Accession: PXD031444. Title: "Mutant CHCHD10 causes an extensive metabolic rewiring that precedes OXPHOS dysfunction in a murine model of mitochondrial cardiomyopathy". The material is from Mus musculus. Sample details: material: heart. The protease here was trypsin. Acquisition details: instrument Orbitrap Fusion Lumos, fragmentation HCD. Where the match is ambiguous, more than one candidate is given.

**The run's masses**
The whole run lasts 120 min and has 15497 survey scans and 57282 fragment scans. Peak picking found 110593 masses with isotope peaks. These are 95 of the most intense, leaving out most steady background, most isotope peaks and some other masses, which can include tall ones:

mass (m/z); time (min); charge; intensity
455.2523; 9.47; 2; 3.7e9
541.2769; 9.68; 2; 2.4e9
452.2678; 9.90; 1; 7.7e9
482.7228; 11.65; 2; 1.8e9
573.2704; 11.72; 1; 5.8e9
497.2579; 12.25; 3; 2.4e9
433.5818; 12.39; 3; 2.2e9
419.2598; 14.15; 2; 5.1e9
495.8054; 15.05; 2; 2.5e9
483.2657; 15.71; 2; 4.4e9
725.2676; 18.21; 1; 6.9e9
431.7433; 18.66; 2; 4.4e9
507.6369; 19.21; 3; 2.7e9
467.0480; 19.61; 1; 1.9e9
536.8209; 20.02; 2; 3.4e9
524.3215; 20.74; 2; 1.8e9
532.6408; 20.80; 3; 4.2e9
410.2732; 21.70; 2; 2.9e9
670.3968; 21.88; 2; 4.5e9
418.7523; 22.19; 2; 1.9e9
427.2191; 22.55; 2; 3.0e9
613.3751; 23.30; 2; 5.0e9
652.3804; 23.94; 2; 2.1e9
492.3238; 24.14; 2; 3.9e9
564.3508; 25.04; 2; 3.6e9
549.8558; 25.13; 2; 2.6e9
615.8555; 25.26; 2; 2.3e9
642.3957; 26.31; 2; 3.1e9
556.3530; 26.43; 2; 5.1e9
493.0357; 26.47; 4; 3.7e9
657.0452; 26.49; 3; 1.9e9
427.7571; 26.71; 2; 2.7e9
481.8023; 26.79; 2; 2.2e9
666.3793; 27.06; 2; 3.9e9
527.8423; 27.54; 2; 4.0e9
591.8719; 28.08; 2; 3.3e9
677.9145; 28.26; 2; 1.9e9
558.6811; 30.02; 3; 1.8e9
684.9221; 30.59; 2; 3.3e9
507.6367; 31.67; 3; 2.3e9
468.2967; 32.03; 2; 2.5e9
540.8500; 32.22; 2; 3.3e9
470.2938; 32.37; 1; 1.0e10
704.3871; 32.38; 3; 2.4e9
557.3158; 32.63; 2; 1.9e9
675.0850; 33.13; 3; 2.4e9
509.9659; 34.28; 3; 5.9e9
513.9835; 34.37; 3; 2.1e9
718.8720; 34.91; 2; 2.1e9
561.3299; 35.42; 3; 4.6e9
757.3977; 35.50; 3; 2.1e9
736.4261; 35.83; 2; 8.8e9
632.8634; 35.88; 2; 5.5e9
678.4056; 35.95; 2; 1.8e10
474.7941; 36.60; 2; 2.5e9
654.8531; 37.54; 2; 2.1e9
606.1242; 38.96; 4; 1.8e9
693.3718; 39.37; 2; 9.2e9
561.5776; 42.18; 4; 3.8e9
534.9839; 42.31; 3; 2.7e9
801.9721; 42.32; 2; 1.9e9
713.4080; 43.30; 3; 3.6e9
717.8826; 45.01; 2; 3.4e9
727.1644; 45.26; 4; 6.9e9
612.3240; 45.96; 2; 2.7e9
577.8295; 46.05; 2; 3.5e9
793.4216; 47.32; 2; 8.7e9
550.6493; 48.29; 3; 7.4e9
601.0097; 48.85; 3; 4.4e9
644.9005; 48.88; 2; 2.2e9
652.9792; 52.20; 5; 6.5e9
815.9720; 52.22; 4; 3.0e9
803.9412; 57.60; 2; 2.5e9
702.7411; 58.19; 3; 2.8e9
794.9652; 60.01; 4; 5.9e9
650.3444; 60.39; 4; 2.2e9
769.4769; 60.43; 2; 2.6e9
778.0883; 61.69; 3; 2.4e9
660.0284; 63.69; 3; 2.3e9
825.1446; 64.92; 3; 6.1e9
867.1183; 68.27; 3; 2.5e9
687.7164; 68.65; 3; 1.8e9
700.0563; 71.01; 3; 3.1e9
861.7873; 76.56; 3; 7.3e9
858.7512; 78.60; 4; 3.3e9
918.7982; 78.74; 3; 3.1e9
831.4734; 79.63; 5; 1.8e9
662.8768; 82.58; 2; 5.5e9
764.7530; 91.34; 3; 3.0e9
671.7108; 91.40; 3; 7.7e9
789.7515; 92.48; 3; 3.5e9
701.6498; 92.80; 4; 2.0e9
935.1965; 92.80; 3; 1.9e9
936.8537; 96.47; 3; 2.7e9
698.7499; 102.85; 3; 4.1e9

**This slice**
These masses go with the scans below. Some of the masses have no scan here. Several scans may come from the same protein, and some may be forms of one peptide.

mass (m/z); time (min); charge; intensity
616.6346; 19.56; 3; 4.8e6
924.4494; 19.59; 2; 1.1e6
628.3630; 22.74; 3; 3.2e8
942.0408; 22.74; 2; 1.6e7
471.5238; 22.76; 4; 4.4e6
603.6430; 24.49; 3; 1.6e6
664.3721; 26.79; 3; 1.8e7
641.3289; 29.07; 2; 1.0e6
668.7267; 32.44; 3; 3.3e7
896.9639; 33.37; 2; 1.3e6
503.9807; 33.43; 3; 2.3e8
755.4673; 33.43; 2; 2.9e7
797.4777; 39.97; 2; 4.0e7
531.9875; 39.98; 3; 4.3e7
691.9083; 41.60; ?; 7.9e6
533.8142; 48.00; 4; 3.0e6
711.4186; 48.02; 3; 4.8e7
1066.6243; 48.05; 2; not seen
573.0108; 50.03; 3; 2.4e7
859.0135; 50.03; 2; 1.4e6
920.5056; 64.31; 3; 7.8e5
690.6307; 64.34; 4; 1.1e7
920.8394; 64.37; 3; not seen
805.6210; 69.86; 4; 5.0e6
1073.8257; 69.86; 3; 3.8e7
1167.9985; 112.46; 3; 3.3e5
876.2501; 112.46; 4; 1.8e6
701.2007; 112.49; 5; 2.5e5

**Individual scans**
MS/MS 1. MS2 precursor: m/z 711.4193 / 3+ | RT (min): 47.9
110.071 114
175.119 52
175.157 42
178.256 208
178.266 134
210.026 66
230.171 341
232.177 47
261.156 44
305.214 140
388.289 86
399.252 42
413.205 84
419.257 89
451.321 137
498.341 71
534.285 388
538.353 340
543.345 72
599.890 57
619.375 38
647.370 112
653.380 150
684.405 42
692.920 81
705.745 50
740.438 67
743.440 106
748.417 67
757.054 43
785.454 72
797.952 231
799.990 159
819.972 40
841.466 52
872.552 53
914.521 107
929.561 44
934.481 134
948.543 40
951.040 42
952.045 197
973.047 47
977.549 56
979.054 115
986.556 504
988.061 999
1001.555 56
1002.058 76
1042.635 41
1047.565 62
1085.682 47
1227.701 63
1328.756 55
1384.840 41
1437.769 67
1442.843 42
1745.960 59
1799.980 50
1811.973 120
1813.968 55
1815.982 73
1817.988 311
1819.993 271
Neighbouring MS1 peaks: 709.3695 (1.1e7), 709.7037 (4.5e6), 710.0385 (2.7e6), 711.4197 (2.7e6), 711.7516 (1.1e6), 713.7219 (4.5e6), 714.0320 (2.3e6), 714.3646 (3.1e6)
Match: (+304.21)-NDITGELK(+304.21)DSK(+304.21) (0.99)
Ions assigned: 534.285 [b2]; 538.353 [y2]; 797.952 [b9 2+]; 799.990 [y9 2+]; 653.380 [y3]; 305.214 [tag ion]; 451.321 [y1]; 934.481 [b6]; 647.370 [b3]; 743.440 [y8 2+]; 419.257 [b1]; 692.920 [y7 2+]; 543.345 [y4 2+]; 740.438 [b8 2+]; 748.417 [b4]; 1047.565 [b7]; 599.890 [y5 2+]; 841.466 [b10 2+]; 705.745 [p-NH3 3+]; 1085.682 [y4]; 684.405 [y7-NH3 2+]; 1384.840 [y7]; 619.375 [a3]

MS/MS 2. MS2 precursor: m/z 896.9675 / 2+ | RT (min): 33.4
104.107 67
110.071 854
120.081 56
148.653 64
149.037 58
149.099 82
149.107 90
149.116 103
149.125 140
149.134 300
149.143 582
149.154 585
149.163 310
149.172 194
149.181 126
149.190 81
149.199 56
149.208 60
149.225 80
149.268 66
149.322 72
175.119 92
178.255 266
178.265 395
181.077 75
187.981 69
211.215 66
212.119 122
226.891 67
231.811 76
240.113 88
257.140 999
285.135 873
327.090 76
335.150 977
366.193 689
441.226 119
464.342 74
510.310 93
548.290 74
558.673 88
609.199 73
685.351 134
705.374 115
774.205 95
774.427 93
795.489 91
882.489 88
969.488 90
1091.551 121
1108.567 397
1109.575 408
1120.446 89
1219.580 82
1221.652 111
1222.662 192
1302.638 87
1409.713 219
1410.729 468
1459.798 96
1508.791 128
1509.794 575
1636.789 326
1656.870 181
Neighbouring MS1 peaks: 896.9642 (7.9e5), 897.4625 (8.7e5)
Match: HFVGMLPEK(+304.21)DC(+57.02)R (0.99)
Ions assigned: 257.140 [a2]; 335.150 [y2]; 285.135 [b2]; 110.071 [imm(H)]; 366.193 [b3-H2O]; 1109.575 [y6 isotope]; 1108.567 [y6]; 1409.713 [y9]; 685.351 [b6]; 1508.791 [y10]; 1091.551 [y6-NH3]; 441.226 [b4]; 705.374 [y9 2+]; 1221.652 [y7]; 774.427 [PEK(+304.21)D internal]; 175.119 [y1]; 882.489 [y4]; 120.081 [imm(F)]

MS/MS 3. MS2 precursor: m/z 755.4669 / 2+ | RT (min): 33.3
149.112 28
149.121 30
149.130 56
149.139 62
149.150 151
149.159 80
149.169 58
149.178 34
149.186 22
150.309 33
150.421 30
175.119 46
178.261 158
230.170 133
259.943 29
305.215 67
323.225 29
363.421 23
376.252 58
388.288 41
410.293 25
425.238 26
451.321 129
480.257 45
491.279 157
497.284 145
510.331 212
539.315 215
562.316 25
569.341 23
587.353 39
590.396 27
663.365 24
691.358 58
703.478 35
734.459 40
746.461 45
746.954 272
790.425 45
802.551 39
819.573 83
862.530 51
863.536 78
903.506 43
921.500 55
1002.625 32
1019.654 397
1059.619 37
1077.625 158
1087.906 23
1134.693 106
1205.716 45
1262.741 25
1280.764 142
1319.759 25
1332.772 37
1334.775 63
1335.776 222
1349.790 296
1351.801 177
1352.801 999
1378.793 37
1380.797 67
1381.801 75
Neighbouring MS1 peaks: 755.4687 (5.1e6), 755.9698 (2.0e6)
Match: (+304.21)-ADAEVLRK(+304.21) (0.99)
Ions assigned: 1019.654 [y6]; 746.954 [p-NH3 2+]; 510.331 [y6 2+]; 491.279 [b2]; 451.321 [y1]; 819.573 [y4]; 305.215 [tag ion]; 376.252 [b1]; 691.358 [b4]; 790.425 [b5]; 746.461 [p-H2O 2+]; 903.506 [b6]; 802.551 [y4-NH3]; 1059.619 [b7]; 703.478 [y3-NH3]; 1002.625 [y6-NH3]; 590.396 [y2-NH3]; 562.316 [b3]; 410.293 [y4 2+]; 663.365 [a4]

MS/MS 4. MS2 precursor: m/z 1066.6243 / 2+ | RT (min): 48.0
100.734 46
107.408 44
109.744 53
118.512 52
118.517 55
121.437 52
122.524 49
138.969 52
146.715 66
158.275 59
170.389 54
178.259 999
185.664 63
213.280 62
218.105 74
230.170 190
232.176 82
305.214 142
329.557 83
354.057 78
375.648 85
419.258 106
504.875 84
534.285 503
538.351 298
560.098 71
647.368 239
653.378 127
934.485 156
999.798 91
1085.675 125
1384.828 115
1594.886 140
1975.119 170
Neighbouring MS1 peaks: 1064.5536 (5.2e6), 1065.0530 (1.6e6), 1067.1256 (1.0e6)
The same neutral mass as scan 1, in a different charge state and at about the same time. Shared peaks include scan 1's b1, b2, b3, b6, y2, y3, y4 and y7.
Match: (+304.21)-NDITGELK(+304.21)DSK(+304.21) (0.99)
Ions assigned: 534.285 [b2]; 538.351 [y2]; 647.368 [b3]; 934.485 [b6]; 305.214 [tag ion]; 1594.886 [b9]; 653.378 [y3]; 1085.675 [y4]; 1384.828 [y7]; 419.258 [b1]

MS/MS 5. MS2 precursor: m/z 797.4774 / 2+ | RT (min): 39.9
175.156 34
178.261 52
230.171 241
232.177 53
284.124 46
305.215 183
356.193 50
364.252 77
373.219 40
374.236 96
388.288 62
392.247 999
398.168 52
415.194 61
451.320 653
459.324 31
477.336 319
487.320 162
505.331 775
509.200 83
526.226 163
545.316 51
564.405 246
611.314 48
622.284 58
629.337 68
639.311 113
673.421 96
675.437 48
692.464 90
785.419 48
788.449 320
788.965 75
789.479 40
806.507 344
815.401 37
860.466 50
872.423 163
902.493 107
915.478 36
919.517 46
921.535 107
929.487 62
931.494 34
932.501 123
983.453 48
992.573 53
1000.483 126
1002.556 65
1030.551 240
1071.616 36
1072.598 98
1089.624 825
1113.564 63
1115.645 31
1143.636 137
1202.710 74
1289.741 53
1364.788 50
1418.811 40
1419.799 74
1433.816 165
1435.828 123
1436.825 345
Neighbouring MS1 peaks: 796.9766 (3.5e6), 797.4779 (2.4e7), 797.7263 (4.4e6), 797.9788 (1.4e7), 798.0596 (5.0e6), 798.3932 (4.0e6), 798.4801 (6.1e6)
Match: (+304.21)-SIPADNQIK(+304.21) (0.99)
Ions assigned: 392.247 [b1]; 1089.624 [y7]; 505.331 [b2]; 451.320 [y1]; 806.507 [y4]; 788.449 [b5]; 477.336 [a2]; 564.405 [y2]; 1030.551 [b7]; 305.215 [tag ion]; 526.226 [PADNQ internal]; 487.320 [b2-H2O]; 1143.636 [b8]; 639.311 [PADNQI internal]; 902.493 [b6]; 921.535 [y5]; 1072.598 [y7-NH3]; 673.421 [b4]; 692.464 [y3]; 364.252 [a1]; 788.965 [p-NH3 2+]; 1202.710 [y8]; 1002.556 [a7]; 992.573 [y6]; 398.168 [PADN internal]; 545.316 [y7 2+]; 356.193 [NQI internal]; 675.437 [y3-NH3]; 284.124 [PAD internal]; 789.479 [y4-NH3]; 1071.616 [y7-H2O]; 1115.645 [a8]

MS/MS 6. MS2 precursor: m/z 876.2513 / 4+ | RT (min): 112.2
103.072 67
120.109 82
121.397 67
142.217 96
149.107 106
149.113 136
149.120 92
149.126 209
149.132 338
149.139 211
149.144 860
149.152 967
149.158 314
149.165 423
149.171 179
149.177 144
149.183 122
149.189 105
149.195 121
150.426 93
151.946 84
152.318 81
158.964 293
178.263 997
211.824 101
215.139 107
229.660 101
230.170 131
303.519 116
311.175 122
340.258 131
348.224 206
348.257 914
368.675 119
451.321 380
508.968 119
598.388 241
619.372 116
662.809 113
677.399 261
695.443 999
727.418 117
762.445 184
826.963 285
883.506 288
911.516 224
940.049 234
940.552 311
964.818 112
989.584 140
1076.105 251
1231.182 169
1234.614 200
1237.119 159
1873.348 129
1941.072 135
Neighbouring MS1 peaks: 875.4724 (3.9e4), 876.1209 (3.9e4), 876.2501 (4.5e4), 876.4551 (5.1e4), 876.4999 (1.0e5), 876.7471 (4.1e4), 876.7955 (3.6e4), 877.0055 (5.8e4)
Match: (+304.21)-C(+57.02)IVVEEGK(+304.21)EILVGDVGATITDPFK(+304.21) (0.90)
Ions assigned: 695.443 [y3]; 451.321 [y1]; 940.552 [b11 2+ isotope]; 883.506 [b10 2+]; 826.963 [b9 2+]; 677.399 [b3]; 598.388 [y2]; 940.049 [b11 2+]; 911.516 [y5]; 348.224 [y3 2+]; 762.445 [b8 2+]; 1231.182 [b18-NH3 2+]; 989.584 [b12 2+]; 619.372 [EGK(+304.21) internal]

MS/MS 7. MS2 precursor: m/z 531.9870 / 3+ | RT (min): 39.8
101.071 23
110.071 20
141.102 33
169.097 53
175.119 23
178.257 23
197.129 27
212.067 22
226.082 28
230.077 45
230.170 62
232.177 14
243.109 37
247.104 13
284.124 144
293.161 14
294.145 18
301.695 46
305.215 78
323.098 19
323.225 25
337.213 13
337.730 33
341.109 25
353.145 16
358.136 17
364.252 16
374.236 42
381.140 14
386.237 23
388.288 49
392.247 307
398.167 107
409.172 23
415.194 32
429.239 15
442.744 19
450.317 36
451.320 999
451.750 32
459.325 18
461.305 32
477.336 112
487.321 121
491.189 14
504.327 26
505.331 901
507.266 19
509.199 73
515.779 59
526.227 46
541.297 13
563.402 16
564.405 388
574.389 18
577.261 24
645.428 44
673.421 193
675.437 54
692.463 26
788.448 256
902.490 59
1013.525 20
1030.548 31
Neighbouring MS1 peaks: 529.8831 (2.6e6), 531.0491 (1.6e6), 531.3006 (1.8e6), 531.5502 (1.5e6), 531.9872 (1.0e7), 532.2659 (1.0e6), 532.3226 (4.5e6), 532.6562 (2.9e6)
Same neutral mass as scan 5, in a different charge state and at about the same time. The peaks in common include scan 5's b2, b4, b5, b6, b7, y1, y2 and y3.
Match: (+304.21)-SIPADNQIK(+304.21) (0.99)
Ions assigned: 451.320 [y1]; 505.331 [b2]; 564.405 [y2]; 392.247 [b1]; 788.448 [b5]; 673.421 [b4]; 284.124 [PAD internal]; 487.321 [b2-H2O]; 477.336 [a2]; 398.167 [PADN internal]; 305.215 [tag ion]; 902.490 [b6]; 675.437 [y3-NH3]; 169.097 [PA internal]; 526.227 [PADNQ internal]; 230.077 [DN internal]; 645.428 [a4]; 243.109 [NQ internal]; 141.102 [PA-CO internal]; 1030.548 [b7]; 692.463 [y3]; 101.071 [imm(Q)]; 1013.525 [b7-NH3]; 574.389 [a3]; 358.136 [DNQ internal]; 364.252 [a1]

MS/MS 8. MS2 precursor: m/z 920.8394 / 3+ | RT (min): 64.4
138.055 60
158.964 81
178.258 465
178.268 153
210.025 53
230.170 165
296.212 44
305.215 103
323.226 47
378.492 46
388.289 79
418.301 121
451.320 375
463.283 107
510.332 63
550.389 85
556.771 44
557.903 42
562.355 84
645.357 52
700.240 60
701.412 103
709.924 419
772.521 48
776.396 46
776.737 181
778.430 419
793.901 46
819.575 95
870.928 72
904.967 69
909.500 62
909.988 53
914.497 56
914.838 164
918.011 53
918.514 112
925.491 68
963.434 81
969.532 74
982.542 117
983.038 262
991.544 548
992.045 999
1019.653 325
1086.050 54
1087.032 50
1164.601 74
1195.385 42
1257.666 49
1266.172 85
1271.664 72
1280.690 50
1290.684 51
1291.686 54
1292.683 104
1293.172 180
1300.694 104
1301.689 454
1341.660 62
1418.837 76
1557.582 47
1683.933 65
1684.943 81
Match: (+304.21)-GTVTDFPGFDGRADAEVLRK(+304.21) via the M+1 peak (0.90)
Ions assigned: 992.045 [y15 2+ isotope]; 991.544 [y15 2+]; 778.430 [b5]; 709.924 [y10 2+]; 451.320 [y1]; 1019.653 [y6]; 983.038 [y15-NH3 2+]; 914.838 [p-NH3 3+]; 982.542 [y15-H2O 2+]; 918.514 [y14 2+ isotope]; 463.283 [b2]; 701.412 [y10-NH3 2+]; 305.215 [tag ion]; 819.575 [y4]; 562.355 [b3]; 1418.837 [y10]; 870.928 [b14 2+]; 925.491 [b6]; 510.332 [y6 2+]; 1341.660 [b10]; 909.500 [y14-NH3 2+]; 914.497 [p-H2O 3+]; 918.011 [y14 2+]

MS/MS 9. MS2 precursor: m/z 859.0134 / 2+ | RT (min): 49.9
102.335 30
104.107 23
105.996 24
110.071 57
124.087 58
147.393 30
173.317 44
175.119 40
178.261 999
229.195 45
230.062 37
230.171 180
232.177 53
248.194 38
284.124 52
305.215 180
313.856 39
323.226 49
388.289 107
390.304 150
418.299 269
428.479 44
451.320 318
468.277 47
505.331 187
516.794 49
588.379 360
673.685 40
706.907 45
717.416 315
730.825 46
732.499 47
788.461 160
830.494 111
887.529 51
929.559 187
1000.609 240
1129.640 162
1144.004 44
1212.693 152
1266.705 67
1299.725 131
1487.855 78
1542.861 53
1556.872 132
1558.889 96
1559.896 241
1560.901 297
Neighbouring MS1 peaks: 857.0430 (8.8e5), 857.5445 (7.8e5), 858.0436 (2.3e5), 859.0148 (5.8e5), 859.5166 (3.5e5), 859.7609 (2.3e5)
Match: (+304.21)-LSPDIVAEHK(+304.21) (0.99)
Ions assigned: 588.379 [y2]; 451.320 [y1]; 717.416 [b4]; 418.299 [b1]; 1000.609 [b7]; 505.331 [b2]; 929.559 [b6]; 305.215 [tag ion]; 1129.640 [b8]; 788.461 [y4]; 1212.693 [y8]; 390.304 [a1]; 1299.725 [y9]; 830.494 [b5]; 1266.705 [b9]; 110.071 [imm(H)]; 887.529 [y5]

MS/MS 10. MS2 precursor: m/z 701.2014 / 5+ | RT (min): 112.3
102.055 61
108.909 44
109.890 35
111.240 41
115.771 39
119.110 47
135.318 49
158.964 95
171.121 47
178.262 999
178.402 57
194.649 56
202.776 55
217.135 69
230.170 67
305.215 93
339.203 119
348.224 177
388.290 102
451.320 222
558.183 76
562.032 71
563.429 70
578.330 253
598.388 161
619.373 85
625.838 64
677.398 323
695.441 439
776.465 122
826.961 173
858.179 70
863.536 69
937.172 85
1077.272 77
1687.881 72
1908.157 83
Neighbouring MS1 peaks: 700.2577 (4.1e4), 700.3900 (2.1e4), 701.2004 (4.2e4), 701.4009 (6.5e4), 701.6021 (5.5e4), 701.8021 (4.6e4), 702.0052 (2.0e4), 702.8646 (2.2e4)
The same neutral mass as scan 6, in a different charge state and at about the same time. The peaks in common include scan 6's b3, b9 2+, y1, y2, y3 and y3 2+.
Match: (+304.21)-C(+57.02)IVVEEGK(+304.21)EILVGDVGATITDPFK(+304.21) (0.90)
Ions assigned: 695.441 [y3]; 677.398 [b3]; 578.330 [b2]; 451.320 [y1]; 348.224 [y3 2+]; 826.961 [b9 2+]; 598.388 [y2]; 776.465 [b4]; 305.215 [tag ion]; 619.373 [EGK(+304.21) internal]; 102.055 [imm(E)]

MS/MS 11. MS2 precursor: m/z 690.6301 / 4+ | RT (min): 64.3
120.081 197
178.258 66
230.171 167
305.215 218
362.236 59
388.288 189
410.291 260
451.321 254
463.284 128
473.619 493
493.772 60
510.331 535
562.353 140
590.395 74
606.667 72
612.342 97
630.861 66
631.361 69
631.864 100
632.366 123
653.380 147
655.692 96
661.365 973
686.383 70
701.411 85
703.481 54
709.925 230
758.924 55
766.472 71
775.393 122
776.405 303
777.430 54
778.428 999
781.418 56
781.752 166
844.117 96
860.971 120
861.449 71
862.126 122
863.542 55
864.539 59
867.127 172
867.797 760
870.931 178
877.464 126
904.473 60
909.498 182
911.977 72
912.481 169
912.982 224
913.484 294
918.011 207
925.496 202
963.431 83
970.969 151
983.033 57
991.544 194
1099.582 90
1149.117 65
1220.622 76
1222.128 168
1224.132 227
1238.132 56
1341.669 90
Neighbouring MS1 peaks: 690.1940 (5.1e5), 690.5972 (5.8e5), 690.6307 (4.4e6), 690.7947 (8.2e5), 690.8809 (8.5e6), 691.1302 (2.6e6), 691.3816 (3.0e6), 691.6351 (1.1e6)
Compared with scan 3, this peptide measures about 1249.57 Da heavier. The peaks in common include scan 3's y1, y4 2+ and y6 2+.
Match: (+304.21)-GTVTDFPGFDGRADAEVLRK(+304.21) (0.90)
Ions assigned: 778.428 [b5]; 661.365 [y15 3+]; 510.331 [y6 2+]; 473.619 [y10 3+]; 410.291 [y4 2+]; 451.321 [y1]; 709.925 [y10 2+]; 305.215 [tag ion]; 918.011 [y14 2+]; 925.496 [b6]; 120.081 [imm(F)]; 991.544 [y15 2+]; 909.498 [y14-NH3 2+]; 870.931 [b14 2+]; 970.969 [b16 2+]; 562.353 [b3]; 463.284 [b2]; 860.971 [y13-NH3 2+]; 612.342 [y14 3+]; 1341.669 [b10]; 1099.582 [y17 2+]; 701.411 [y10-NH3 2+]; 590.395 [y2-NH3]; 1149.117 [y18 2+]; 362.236 [b1]; 983.033 [y15-NH3 2+]; 758.924 [y11-NH3 2+]; 703.481 [y3-NH3]

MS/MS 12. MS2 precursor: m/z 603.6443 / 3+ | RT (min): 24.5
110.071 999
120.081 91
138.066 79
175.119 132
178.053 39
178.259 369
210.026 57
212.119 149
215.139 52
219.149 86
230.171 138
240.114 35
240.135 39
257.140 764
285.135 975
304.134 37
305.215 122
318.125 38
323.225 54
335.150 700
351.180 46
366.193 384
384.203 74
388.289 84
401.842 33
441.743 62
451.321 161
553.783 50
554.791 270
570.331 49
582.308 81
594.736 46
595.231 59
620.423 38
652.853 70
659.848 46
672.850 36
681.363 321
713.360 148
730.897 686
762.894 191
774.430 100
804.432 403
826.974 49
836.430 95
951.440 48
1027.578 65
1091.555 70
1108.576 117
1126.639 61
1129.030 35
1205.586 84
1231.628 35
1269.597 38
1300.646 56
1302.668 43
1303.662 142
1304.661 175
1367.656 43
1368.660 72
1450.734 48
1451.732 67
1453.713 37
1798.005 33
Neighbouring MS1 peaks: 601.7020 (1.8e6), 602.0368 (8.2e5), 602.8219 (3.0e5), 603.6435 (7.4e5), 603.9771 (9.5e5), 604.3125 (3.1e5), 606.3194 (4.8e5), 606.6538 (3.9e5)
Relative to scan 2, the neutral mass is about 15.99 Da heavier. The peaks in common include scan 2's b2, y1, y2 and y6. Moved by the same mass, divided by the ion's charge: that scan's y9 2+ to 713.360.
Match: HFVGM(+15.99)LPEK(+304.21)DC(+57.02)R (0.99)
Ions assigned: 110.071 [imm(H)]; 285.135 [b2]; 257.140 [a2]; 335.150 [y2]; 730.897 [y10-CH4SO 2+]; 804.432 [y11-CH4SO 2+]; 366.193 [b3-H2O]; 681.363 [y9-CH4SO 2+]; 554.791 [y6 2+]; 762.894 [y10 2+]; 713.360 [y9 2+]; 175.119 [y1]; 305.215 [tag ion]; 1108.576 [y6]; 774.430 [PEK(+304.21)D internal]; 836.430 [y11 2+]; 120.081 [imm(F)]; 582.308 [p-CH4SO 3+]; 384.203 [b3]; 1091.555 [y6-NH3]; 441.743 [y4 2+]; 351.180 [b6 2+]; 318.125 [y2-NH3]; 304.134 [VGM(+15.99) internal]

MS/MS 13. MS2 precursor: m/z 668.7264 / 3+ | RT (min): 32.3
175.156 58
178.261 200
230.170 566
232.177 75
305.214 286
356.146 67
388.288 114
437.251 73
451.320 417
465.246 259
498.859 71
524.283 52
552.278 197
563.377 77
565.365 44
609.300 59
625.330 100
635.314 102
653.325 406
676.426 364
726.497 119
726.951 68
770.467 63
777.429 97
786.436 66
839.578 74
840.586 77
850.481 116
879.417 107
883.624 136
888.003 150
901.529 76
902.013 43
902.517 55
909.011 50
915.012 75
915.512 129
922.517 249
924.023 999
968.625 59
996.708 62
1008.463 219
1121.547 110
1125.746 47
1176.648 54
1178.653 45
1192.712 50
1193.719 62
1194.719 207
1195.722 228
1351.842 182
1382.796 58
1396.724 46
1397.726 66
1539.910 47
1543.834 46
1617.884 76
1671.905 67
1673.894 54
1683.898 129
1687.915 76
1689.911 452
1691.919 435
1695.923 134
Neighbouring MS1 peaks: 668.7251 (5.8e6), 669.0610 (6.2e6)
Match: (+304.21)-C(+57.02)STPEEIK(+304.21)K(+304.21) (0.99)
Ions assigned: 451.320 [y1]; 653.325 [b3]; 676.426 [y6 2+]; 305.214 [tag ion]; 465.246 [b1]; 1008.463 [b6]; 552.278 [b2]; 1351.842 [y6]; 883.624 [y2]; 1121.547 [b7]; 879.417 [b5]; 635.314 [b3-H2O]; 625.330 [a3]; 777.429 [b8 2+]; 563.377 [y4 2+]; 901.529 [PEEIK(+304.21) internal]; 437.251 [a1]; 498.859 [y3 2+]; 726.951 [y7 2+]; 356.146 [PEE internal]; 770.467 [y8 2+]; 996.708 [y3]; 524.283 [a2]; 1125.746 [y4]

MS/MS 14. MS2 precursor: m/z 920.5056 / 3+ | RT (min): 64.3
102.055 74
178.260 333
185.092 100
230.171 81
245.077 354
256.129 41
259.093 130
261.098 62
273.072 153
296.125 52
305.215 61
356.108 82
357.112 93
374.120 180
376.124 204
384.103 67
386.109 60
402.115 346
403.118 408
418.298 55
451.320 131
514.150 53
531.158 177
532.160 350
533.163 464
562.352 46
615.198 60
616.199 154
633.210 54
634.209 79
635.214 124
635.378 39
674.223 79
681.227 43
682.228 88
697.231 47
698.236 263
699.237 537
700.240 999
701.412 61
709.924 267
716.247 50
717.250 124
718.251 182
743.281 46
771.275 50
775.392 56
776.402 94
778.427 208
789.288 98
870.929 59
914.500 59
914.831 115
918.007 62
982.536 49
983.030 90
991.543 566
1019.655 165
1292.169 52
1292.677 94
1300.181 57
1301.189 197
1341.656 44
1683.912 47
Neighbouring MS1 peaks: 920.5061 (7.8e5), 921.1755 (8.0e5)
The same neutral mass as scan 11, at another charge and at about the same time. Shared peaks include that scan's b3, b5, b10, b14 2+, y1, y10 2+, y14 2+ and y15 2+.
Match: (+304.21)-GTVTDFPGFDGRADAEVLRK(+304.21) (0.90)
Ions assigned: 991.543 [y15 2+]; 709.924 [y10 2+]; 778.427 [b5]; 1019.655 [y6]; 451.320 [y1]; 914.831 [p-NH3 3+]; 983.030 [y15-NH3 2+]; 102.055 [imm(E)]; 918.007 [y14 2+]; 305.215 [tag ion]; 701.412 [y10-NH3 2+]; 870.929 [b14 2+]; 914.500 [p-H2O 3+]; 982.536 [y15-H2O 2+]; 562.352 [b3]; 1341.656 [b10]

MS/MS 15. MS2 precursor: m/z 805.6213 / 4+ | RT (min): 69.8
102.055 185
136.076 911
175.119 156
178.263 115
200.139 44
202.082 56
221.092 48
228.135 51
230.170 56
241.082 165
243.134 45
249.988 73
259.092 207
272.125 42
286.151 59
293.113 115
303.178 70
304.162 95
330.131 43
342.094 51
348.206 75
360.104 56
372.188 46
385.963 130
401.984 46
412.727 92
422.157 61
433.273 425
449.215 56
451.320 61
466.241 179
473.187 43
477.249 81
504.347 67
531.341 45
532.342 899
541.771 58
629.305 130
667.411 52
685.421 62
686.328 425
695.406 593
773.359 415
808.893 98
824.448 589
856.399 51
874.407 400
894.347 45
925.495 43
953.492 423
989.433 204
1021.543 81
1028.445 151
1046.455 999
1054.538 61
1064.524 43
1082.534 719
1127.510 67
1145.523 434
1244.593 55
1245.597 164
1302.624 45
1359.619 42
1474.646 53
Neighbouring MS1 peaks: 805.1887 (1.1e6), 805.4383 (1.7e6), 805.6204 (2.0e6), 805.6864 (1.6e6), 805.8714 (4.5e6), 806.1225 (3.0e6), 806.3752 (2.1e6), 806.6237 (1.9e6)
Match: (+304.21)-QVYEEEYGSNLEDDVVGDTSGYYQR (0.99)
Ions assigned: 1046.455 [y9]; 136.076 [imm(Y)]; 532.342 [b2]; 1082.534 [b6]; 695.406 [b3]; 824.448 [b4]; 1145.523 [y10]; 686.328 [y5]; 433.273 [b1]; 953.492 [b5]; 773.359 [y6]; 874.407 [y7]; 259.092 [EE internal]; 989.433 [y8]; 102.055 [imm(E)]; 466.241 [y3]; 241.082 [EE-H2O internal]; 1245.597 [b7]; 175.119 [y1]; 1028.445 [y9-H2O]; 629.305 [y4]; 293.113 [YE internal]; 303.178 [y2]; 504.347 [a2]; 1127.510 [y10-H2O]; 1054.538 [a6]; 422.157 [YEE internal]; 286.151 [y2-NH3]; 449.215 [y3-NH3]; 360.104 [EDD internal]; 202.082 [SN internal]; 1244.593 [y11]; 1474.646 [y13]; 667.411 [a3]; 342.094 [EDD-H2O internal]; 856.399 [y7-H2O]; 228.135 [NL internal]; 221.092 [YG internal]; 372.188 [GSNL internal]; 1302.624 [b8]; 243.134 [LE internal]; 200.139 [NL-CO internal]; 473.187 [LEDD internal]; 925.495 [a5]; 1064.524 [b6-H2O]; 330.131 [DDV internal]; 272.125 [VGD internal]; 1359.619 [y12]

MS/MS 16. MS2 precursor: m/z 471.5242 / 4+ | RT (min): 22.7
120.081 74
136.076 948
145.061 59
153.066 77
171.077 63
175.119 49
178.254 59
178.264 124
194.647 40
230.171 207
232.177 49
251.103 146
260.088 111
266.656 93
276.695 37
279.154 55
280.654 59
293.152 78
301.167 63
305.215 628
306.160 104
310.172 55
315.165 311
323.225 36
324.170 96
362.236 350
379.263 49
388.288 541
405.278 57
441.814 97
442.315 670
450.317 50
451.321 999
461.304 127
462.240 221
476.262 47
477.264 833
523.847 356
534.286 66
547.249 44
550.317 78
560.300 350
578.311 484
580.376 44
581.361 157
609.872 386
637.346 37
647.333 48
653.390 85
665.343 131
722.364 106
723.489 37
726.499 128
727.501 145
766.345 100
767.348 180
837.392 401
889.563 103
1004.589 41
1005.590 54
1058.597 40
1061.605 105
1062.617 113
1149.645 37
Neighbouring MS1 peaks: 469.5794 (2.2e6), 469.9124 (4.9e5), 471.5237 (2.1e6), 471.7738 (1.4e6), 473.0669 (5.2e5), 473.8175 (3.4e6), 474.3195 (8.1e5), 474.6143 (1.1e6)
Match: (+304.21)-GDTSGDYK(+304.21)K(+304.21) (0.99)
Ions assigned: 451.321 [y1]; 136.076 [imm(Y)]; 477.264 [b2]; 442.315 [y2 2+]; 305.215 [tag ion]; 578.311 [b3]; 837.392 [b6]; 609.872 [y5 2+]; 523.847 [y3 2+]; 362.236 [b1]; 560.300 [b3-H2O]; 581.361 [y4 2+]; 665.343 [b4]; 260.088 [SGD internal]; 722.364 [b5]; 653.390 [y6 2+]; 550.317 [a3]; 145.061 [SG internal]; 647.333 [b4-H2O]; 637.346 [a4]

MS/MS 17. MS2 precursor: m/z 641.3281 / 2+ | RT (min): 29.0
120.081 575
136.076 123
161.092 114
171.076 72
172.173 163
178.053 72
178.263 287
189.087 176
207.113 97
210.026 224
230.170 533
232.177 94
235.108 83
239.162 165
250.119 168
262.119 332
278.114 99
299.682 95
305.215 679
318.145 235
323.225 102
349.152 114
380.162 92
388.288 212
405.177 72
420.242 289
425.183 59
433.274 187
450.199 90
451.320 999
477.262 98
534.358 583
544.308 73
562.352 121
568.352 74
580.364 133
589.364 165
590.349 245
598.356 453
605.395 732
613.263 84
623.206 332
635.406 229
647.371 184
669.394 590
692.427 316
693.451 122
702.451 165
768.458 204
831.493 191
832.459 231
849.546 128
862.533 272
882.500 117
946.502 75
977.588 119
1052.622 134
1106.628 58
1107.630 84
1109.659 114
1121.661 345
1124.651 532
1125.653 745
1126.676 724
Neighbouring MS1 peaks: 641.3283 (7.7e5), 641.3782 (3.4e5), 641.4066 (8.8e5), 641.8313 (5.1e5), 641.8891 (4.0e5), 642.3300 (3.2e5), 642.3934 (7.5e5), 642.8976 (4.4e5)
Match: TSFNYAM(+15.99)K(+304.21) (0.99)
Ions assigned: 451.320 [y1]; 605.395 [y3-CH4SO]; 305.215 [tag ion]; 669.394 [y3]; 534.358 [y2-CH4SO]; 120.081 [imm(F)]; 598.356 [y2]; 318.145 [b3-H2O]; 832.459 [y4]; 768.458 [y4-CH4SO]; 189.087 [b2]; 136.076 [imm(Y)]; 882.500 [y5-CH4SO]; 349.152 [SFN internal]; 161.092 [a2]; 450.199 [b4]; 613.263 [b5]; 946.502 [y5]; 171.076 [b2-H2O]; 425.183 [FNY internal]

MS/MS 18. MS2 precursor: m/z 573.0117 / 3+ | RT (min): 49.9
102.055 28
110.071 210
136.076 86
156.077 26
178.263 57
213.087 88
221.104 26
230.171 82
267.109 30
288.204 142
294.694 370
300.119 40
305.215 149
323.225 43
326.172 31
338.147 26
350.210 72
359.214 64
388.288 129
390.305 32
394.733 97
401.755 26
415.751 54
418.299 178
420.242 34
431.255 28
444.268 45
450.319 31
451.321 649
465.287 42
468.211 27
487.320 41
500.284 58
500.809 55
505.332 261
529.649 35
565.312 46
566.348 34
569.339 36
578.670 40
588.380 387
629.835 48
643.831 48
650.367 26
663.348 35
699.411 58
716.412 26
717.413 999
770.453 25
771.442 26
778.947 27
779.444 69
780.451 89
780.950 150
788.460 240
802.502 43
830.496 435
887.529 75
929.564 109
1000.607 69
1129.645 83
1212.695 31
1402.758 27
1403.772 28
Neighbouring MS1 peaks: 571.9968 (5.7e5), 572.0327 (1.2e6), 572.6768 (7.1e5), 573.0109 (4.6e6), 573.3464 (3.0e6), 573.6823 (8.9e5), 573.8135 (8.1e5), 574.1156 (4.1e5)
Same neutral mass as scan 9, in a different charge state and at about the same time. Recurring here: that scan's b6, b7, b8, y1, y2, y4, y5 and y8.
Match: (+304.21)-LSPDIVAEHK(+304.21) (0.99)
Ions assigned: 717.413 [b4]; 451.321 [y1]; 830.496 [b5]; 588.380 [y2]; 294.694 [y2 2+]; 505.332 [b2]; 788.460 [y4]; 110.071 [imm(H)]; 418.299 [b1]; 305.215 [tag ion]; 929.564 [b6]; 394.733 [y4 2+]; 213.087 [PD internal]; 1129.645 [b8]; 887.529 [y5]; 350.210 [y3-H2O 2+]; 1000.607 [b7]; 359.214 [y3 2+]; 699.411 [y3-H2O]; 500.809 [y6 2+]; 444.268 [y5 2+]; 802.502 [a5]; 487.320 [b2-H2O]; 300.119 [SPD internal]; 390.305 [a1]; 326.172 [PDI internal]; 1212.695 [y8]; 267.109 [EH internal]; 102.055 [imm(E)]; 650.367 [y9 2+]; 338.147 [AEH internal]; 770.453 [y4-H2O]

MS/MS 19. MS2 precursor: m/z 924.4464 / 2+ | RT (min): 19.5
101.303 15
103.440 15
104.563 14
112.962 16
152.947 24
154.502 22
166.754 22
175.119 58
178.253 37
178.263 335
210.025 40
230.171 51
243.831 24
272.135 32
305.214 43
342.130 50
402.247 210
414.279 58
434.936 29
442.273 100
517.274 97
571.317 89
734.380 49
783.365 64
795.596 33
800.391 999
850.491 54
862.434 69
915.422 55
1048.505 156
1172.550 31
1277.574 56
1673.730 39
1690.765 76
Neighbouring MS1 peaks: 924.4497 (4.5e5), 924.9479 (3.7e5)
Match: (+304.21)-HEYQAN(+0.98)GPEDLNR (0.99)
Ions assigned: 800.391 [y7]; 402.247 [y3]; 1048.505 [b6]; 442.273 [b1]; 517.274 [y4]; 571.317 [b2]; 862.434 [b4]; 783.365 [y7-NH3]; 175.119 [y1]; 414.279 [a1]; 1277.574 [y11]; 915.422 [y8]; 342.130 [PED internal]; 734.380 [b3]; 305.214 [tag ion]; 272.135 [y2-NH3]

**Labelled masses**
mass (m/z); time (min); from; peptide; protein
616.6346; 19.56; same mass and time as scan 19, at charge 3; (+304.21)-HEYQAN(+0.98)GPEDLNR; Dstn
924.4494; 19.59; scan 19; (+304.21)-HEYQAN(+0.98)GPEDLNR; Dstn
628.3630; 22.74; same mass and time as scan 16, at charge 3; (+304.21)-GDTSGDYK(+304.21)K(+304.21); Anxa5
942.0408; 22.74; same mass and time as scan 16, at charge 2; (+304.21)-GDTSGDYK(+304.21)K(+304.21); Anxa5
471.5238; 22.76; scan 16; (+304.21)-GDTSGDYK(+304.21)K(+304.21); Anxa5
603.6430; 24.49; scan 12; HFVGM(+15.99)LPEK(+304.21)DC(+57.02)R; Dstn
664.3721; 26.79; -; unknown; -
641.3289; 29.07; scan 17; TSFNYAM(+15.99)K(+304.21); Nqo1
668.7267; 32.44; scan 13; (+304.21)-C(+57.02)STPEEIK(+304.21)K(+304.21); Dstn
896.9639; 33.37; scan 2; HFVGMLPEK(+304.21)DC(+57.02)R; Dstn
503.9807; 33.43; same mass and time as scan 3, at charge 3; (+304.21)-ADAEVLRK(+304.21); Anxa5
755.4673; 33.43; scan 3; (+304.21)-ADAEVLRK(+304.21); Anxa5
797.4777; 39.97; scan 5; (+304.21)-SIPADNQIK(+304.21); Nqo1
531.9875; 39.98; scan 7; (+304.21)-SIPADNQIK(+304.21); Nqo1
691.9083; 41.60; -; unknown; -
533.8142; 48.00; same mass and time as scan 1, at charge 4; (+304.21)-NDITGELK(+304.21)DSK(+304.21); Nqo1
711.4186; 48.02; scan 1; (+304.21)-NDITGELK(+304.21)DSK(+304.21); Nqo1
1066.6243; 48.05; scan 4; (+304.21)-NDITGELK(+304.21)DSK(+304.21); Nqo1
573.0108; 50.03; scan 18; (+304.21)-LSPDIVAEHK(+304.21); Nqo1
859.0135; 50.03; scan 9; (+304.21)-LSPDIVAEHK(+304.21); Nqo1
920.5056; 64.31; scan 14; (+304.21)-GTVTDFPGFDGRADAEVLRK(+304.21); Anxa5
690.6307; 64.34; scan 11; (+304.21)-GTVTDFPGFDGRADAEVLRK(+304.21); Anxa5
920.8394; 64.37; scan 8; (+304.21)-GTVTDFPGFDGRADAEVLRK(+304.21) via the M+1 peak; Anxa5
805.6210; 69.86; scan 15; (+304.21)-QVYEEEYGSNLEDDVVGDTSGYYQR; Anxa5
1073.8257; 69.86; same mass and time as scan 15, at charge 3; (+304.21)-QVYEEEYGSNLEDDVVGDTSGYYQR; Anxa5
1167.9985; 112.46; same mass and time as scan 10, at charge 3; (+304.21)-C(+57.02)IVVEEGK(+304.21)EILVGDVGATITDPFK(+304.21); Dstn
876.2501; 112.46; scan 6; (+304.21)-C(+57.02)IVVEEGK(+304.21)EILVGDVGATITDPFK(+304.21); Dstn
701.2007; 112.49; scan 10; (+304.21)-C(+57.02)IVVEEGK(+304.21)EILVGDVGATITDPFK(+304.21); Dstn

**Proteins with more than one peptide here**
- Scans 1, 4, 5, 7, 9, 17 and 18: 4 peptides of NAD(P)H dehydrogenase [quinone] 1 (Nqo1, Q64669). These scans cover residues 16-23, 54-64, 81-90 and 263-271 of its 274 residues.
- Scans 2, 6, 10, 12, 13 and 19: 4 peptides of Destrin (Dstn, Q9R0P5). These scans cover residues 23-31, 46-81 and 133-145 of its 165 residues.
- Scans 3, 8, 11, 14, 15 and 16: 4 peptides of Annexin A5 (Anxa5, P48036). These scans cover residues 5-24, 125-149 and 300-308 of its 319 residues.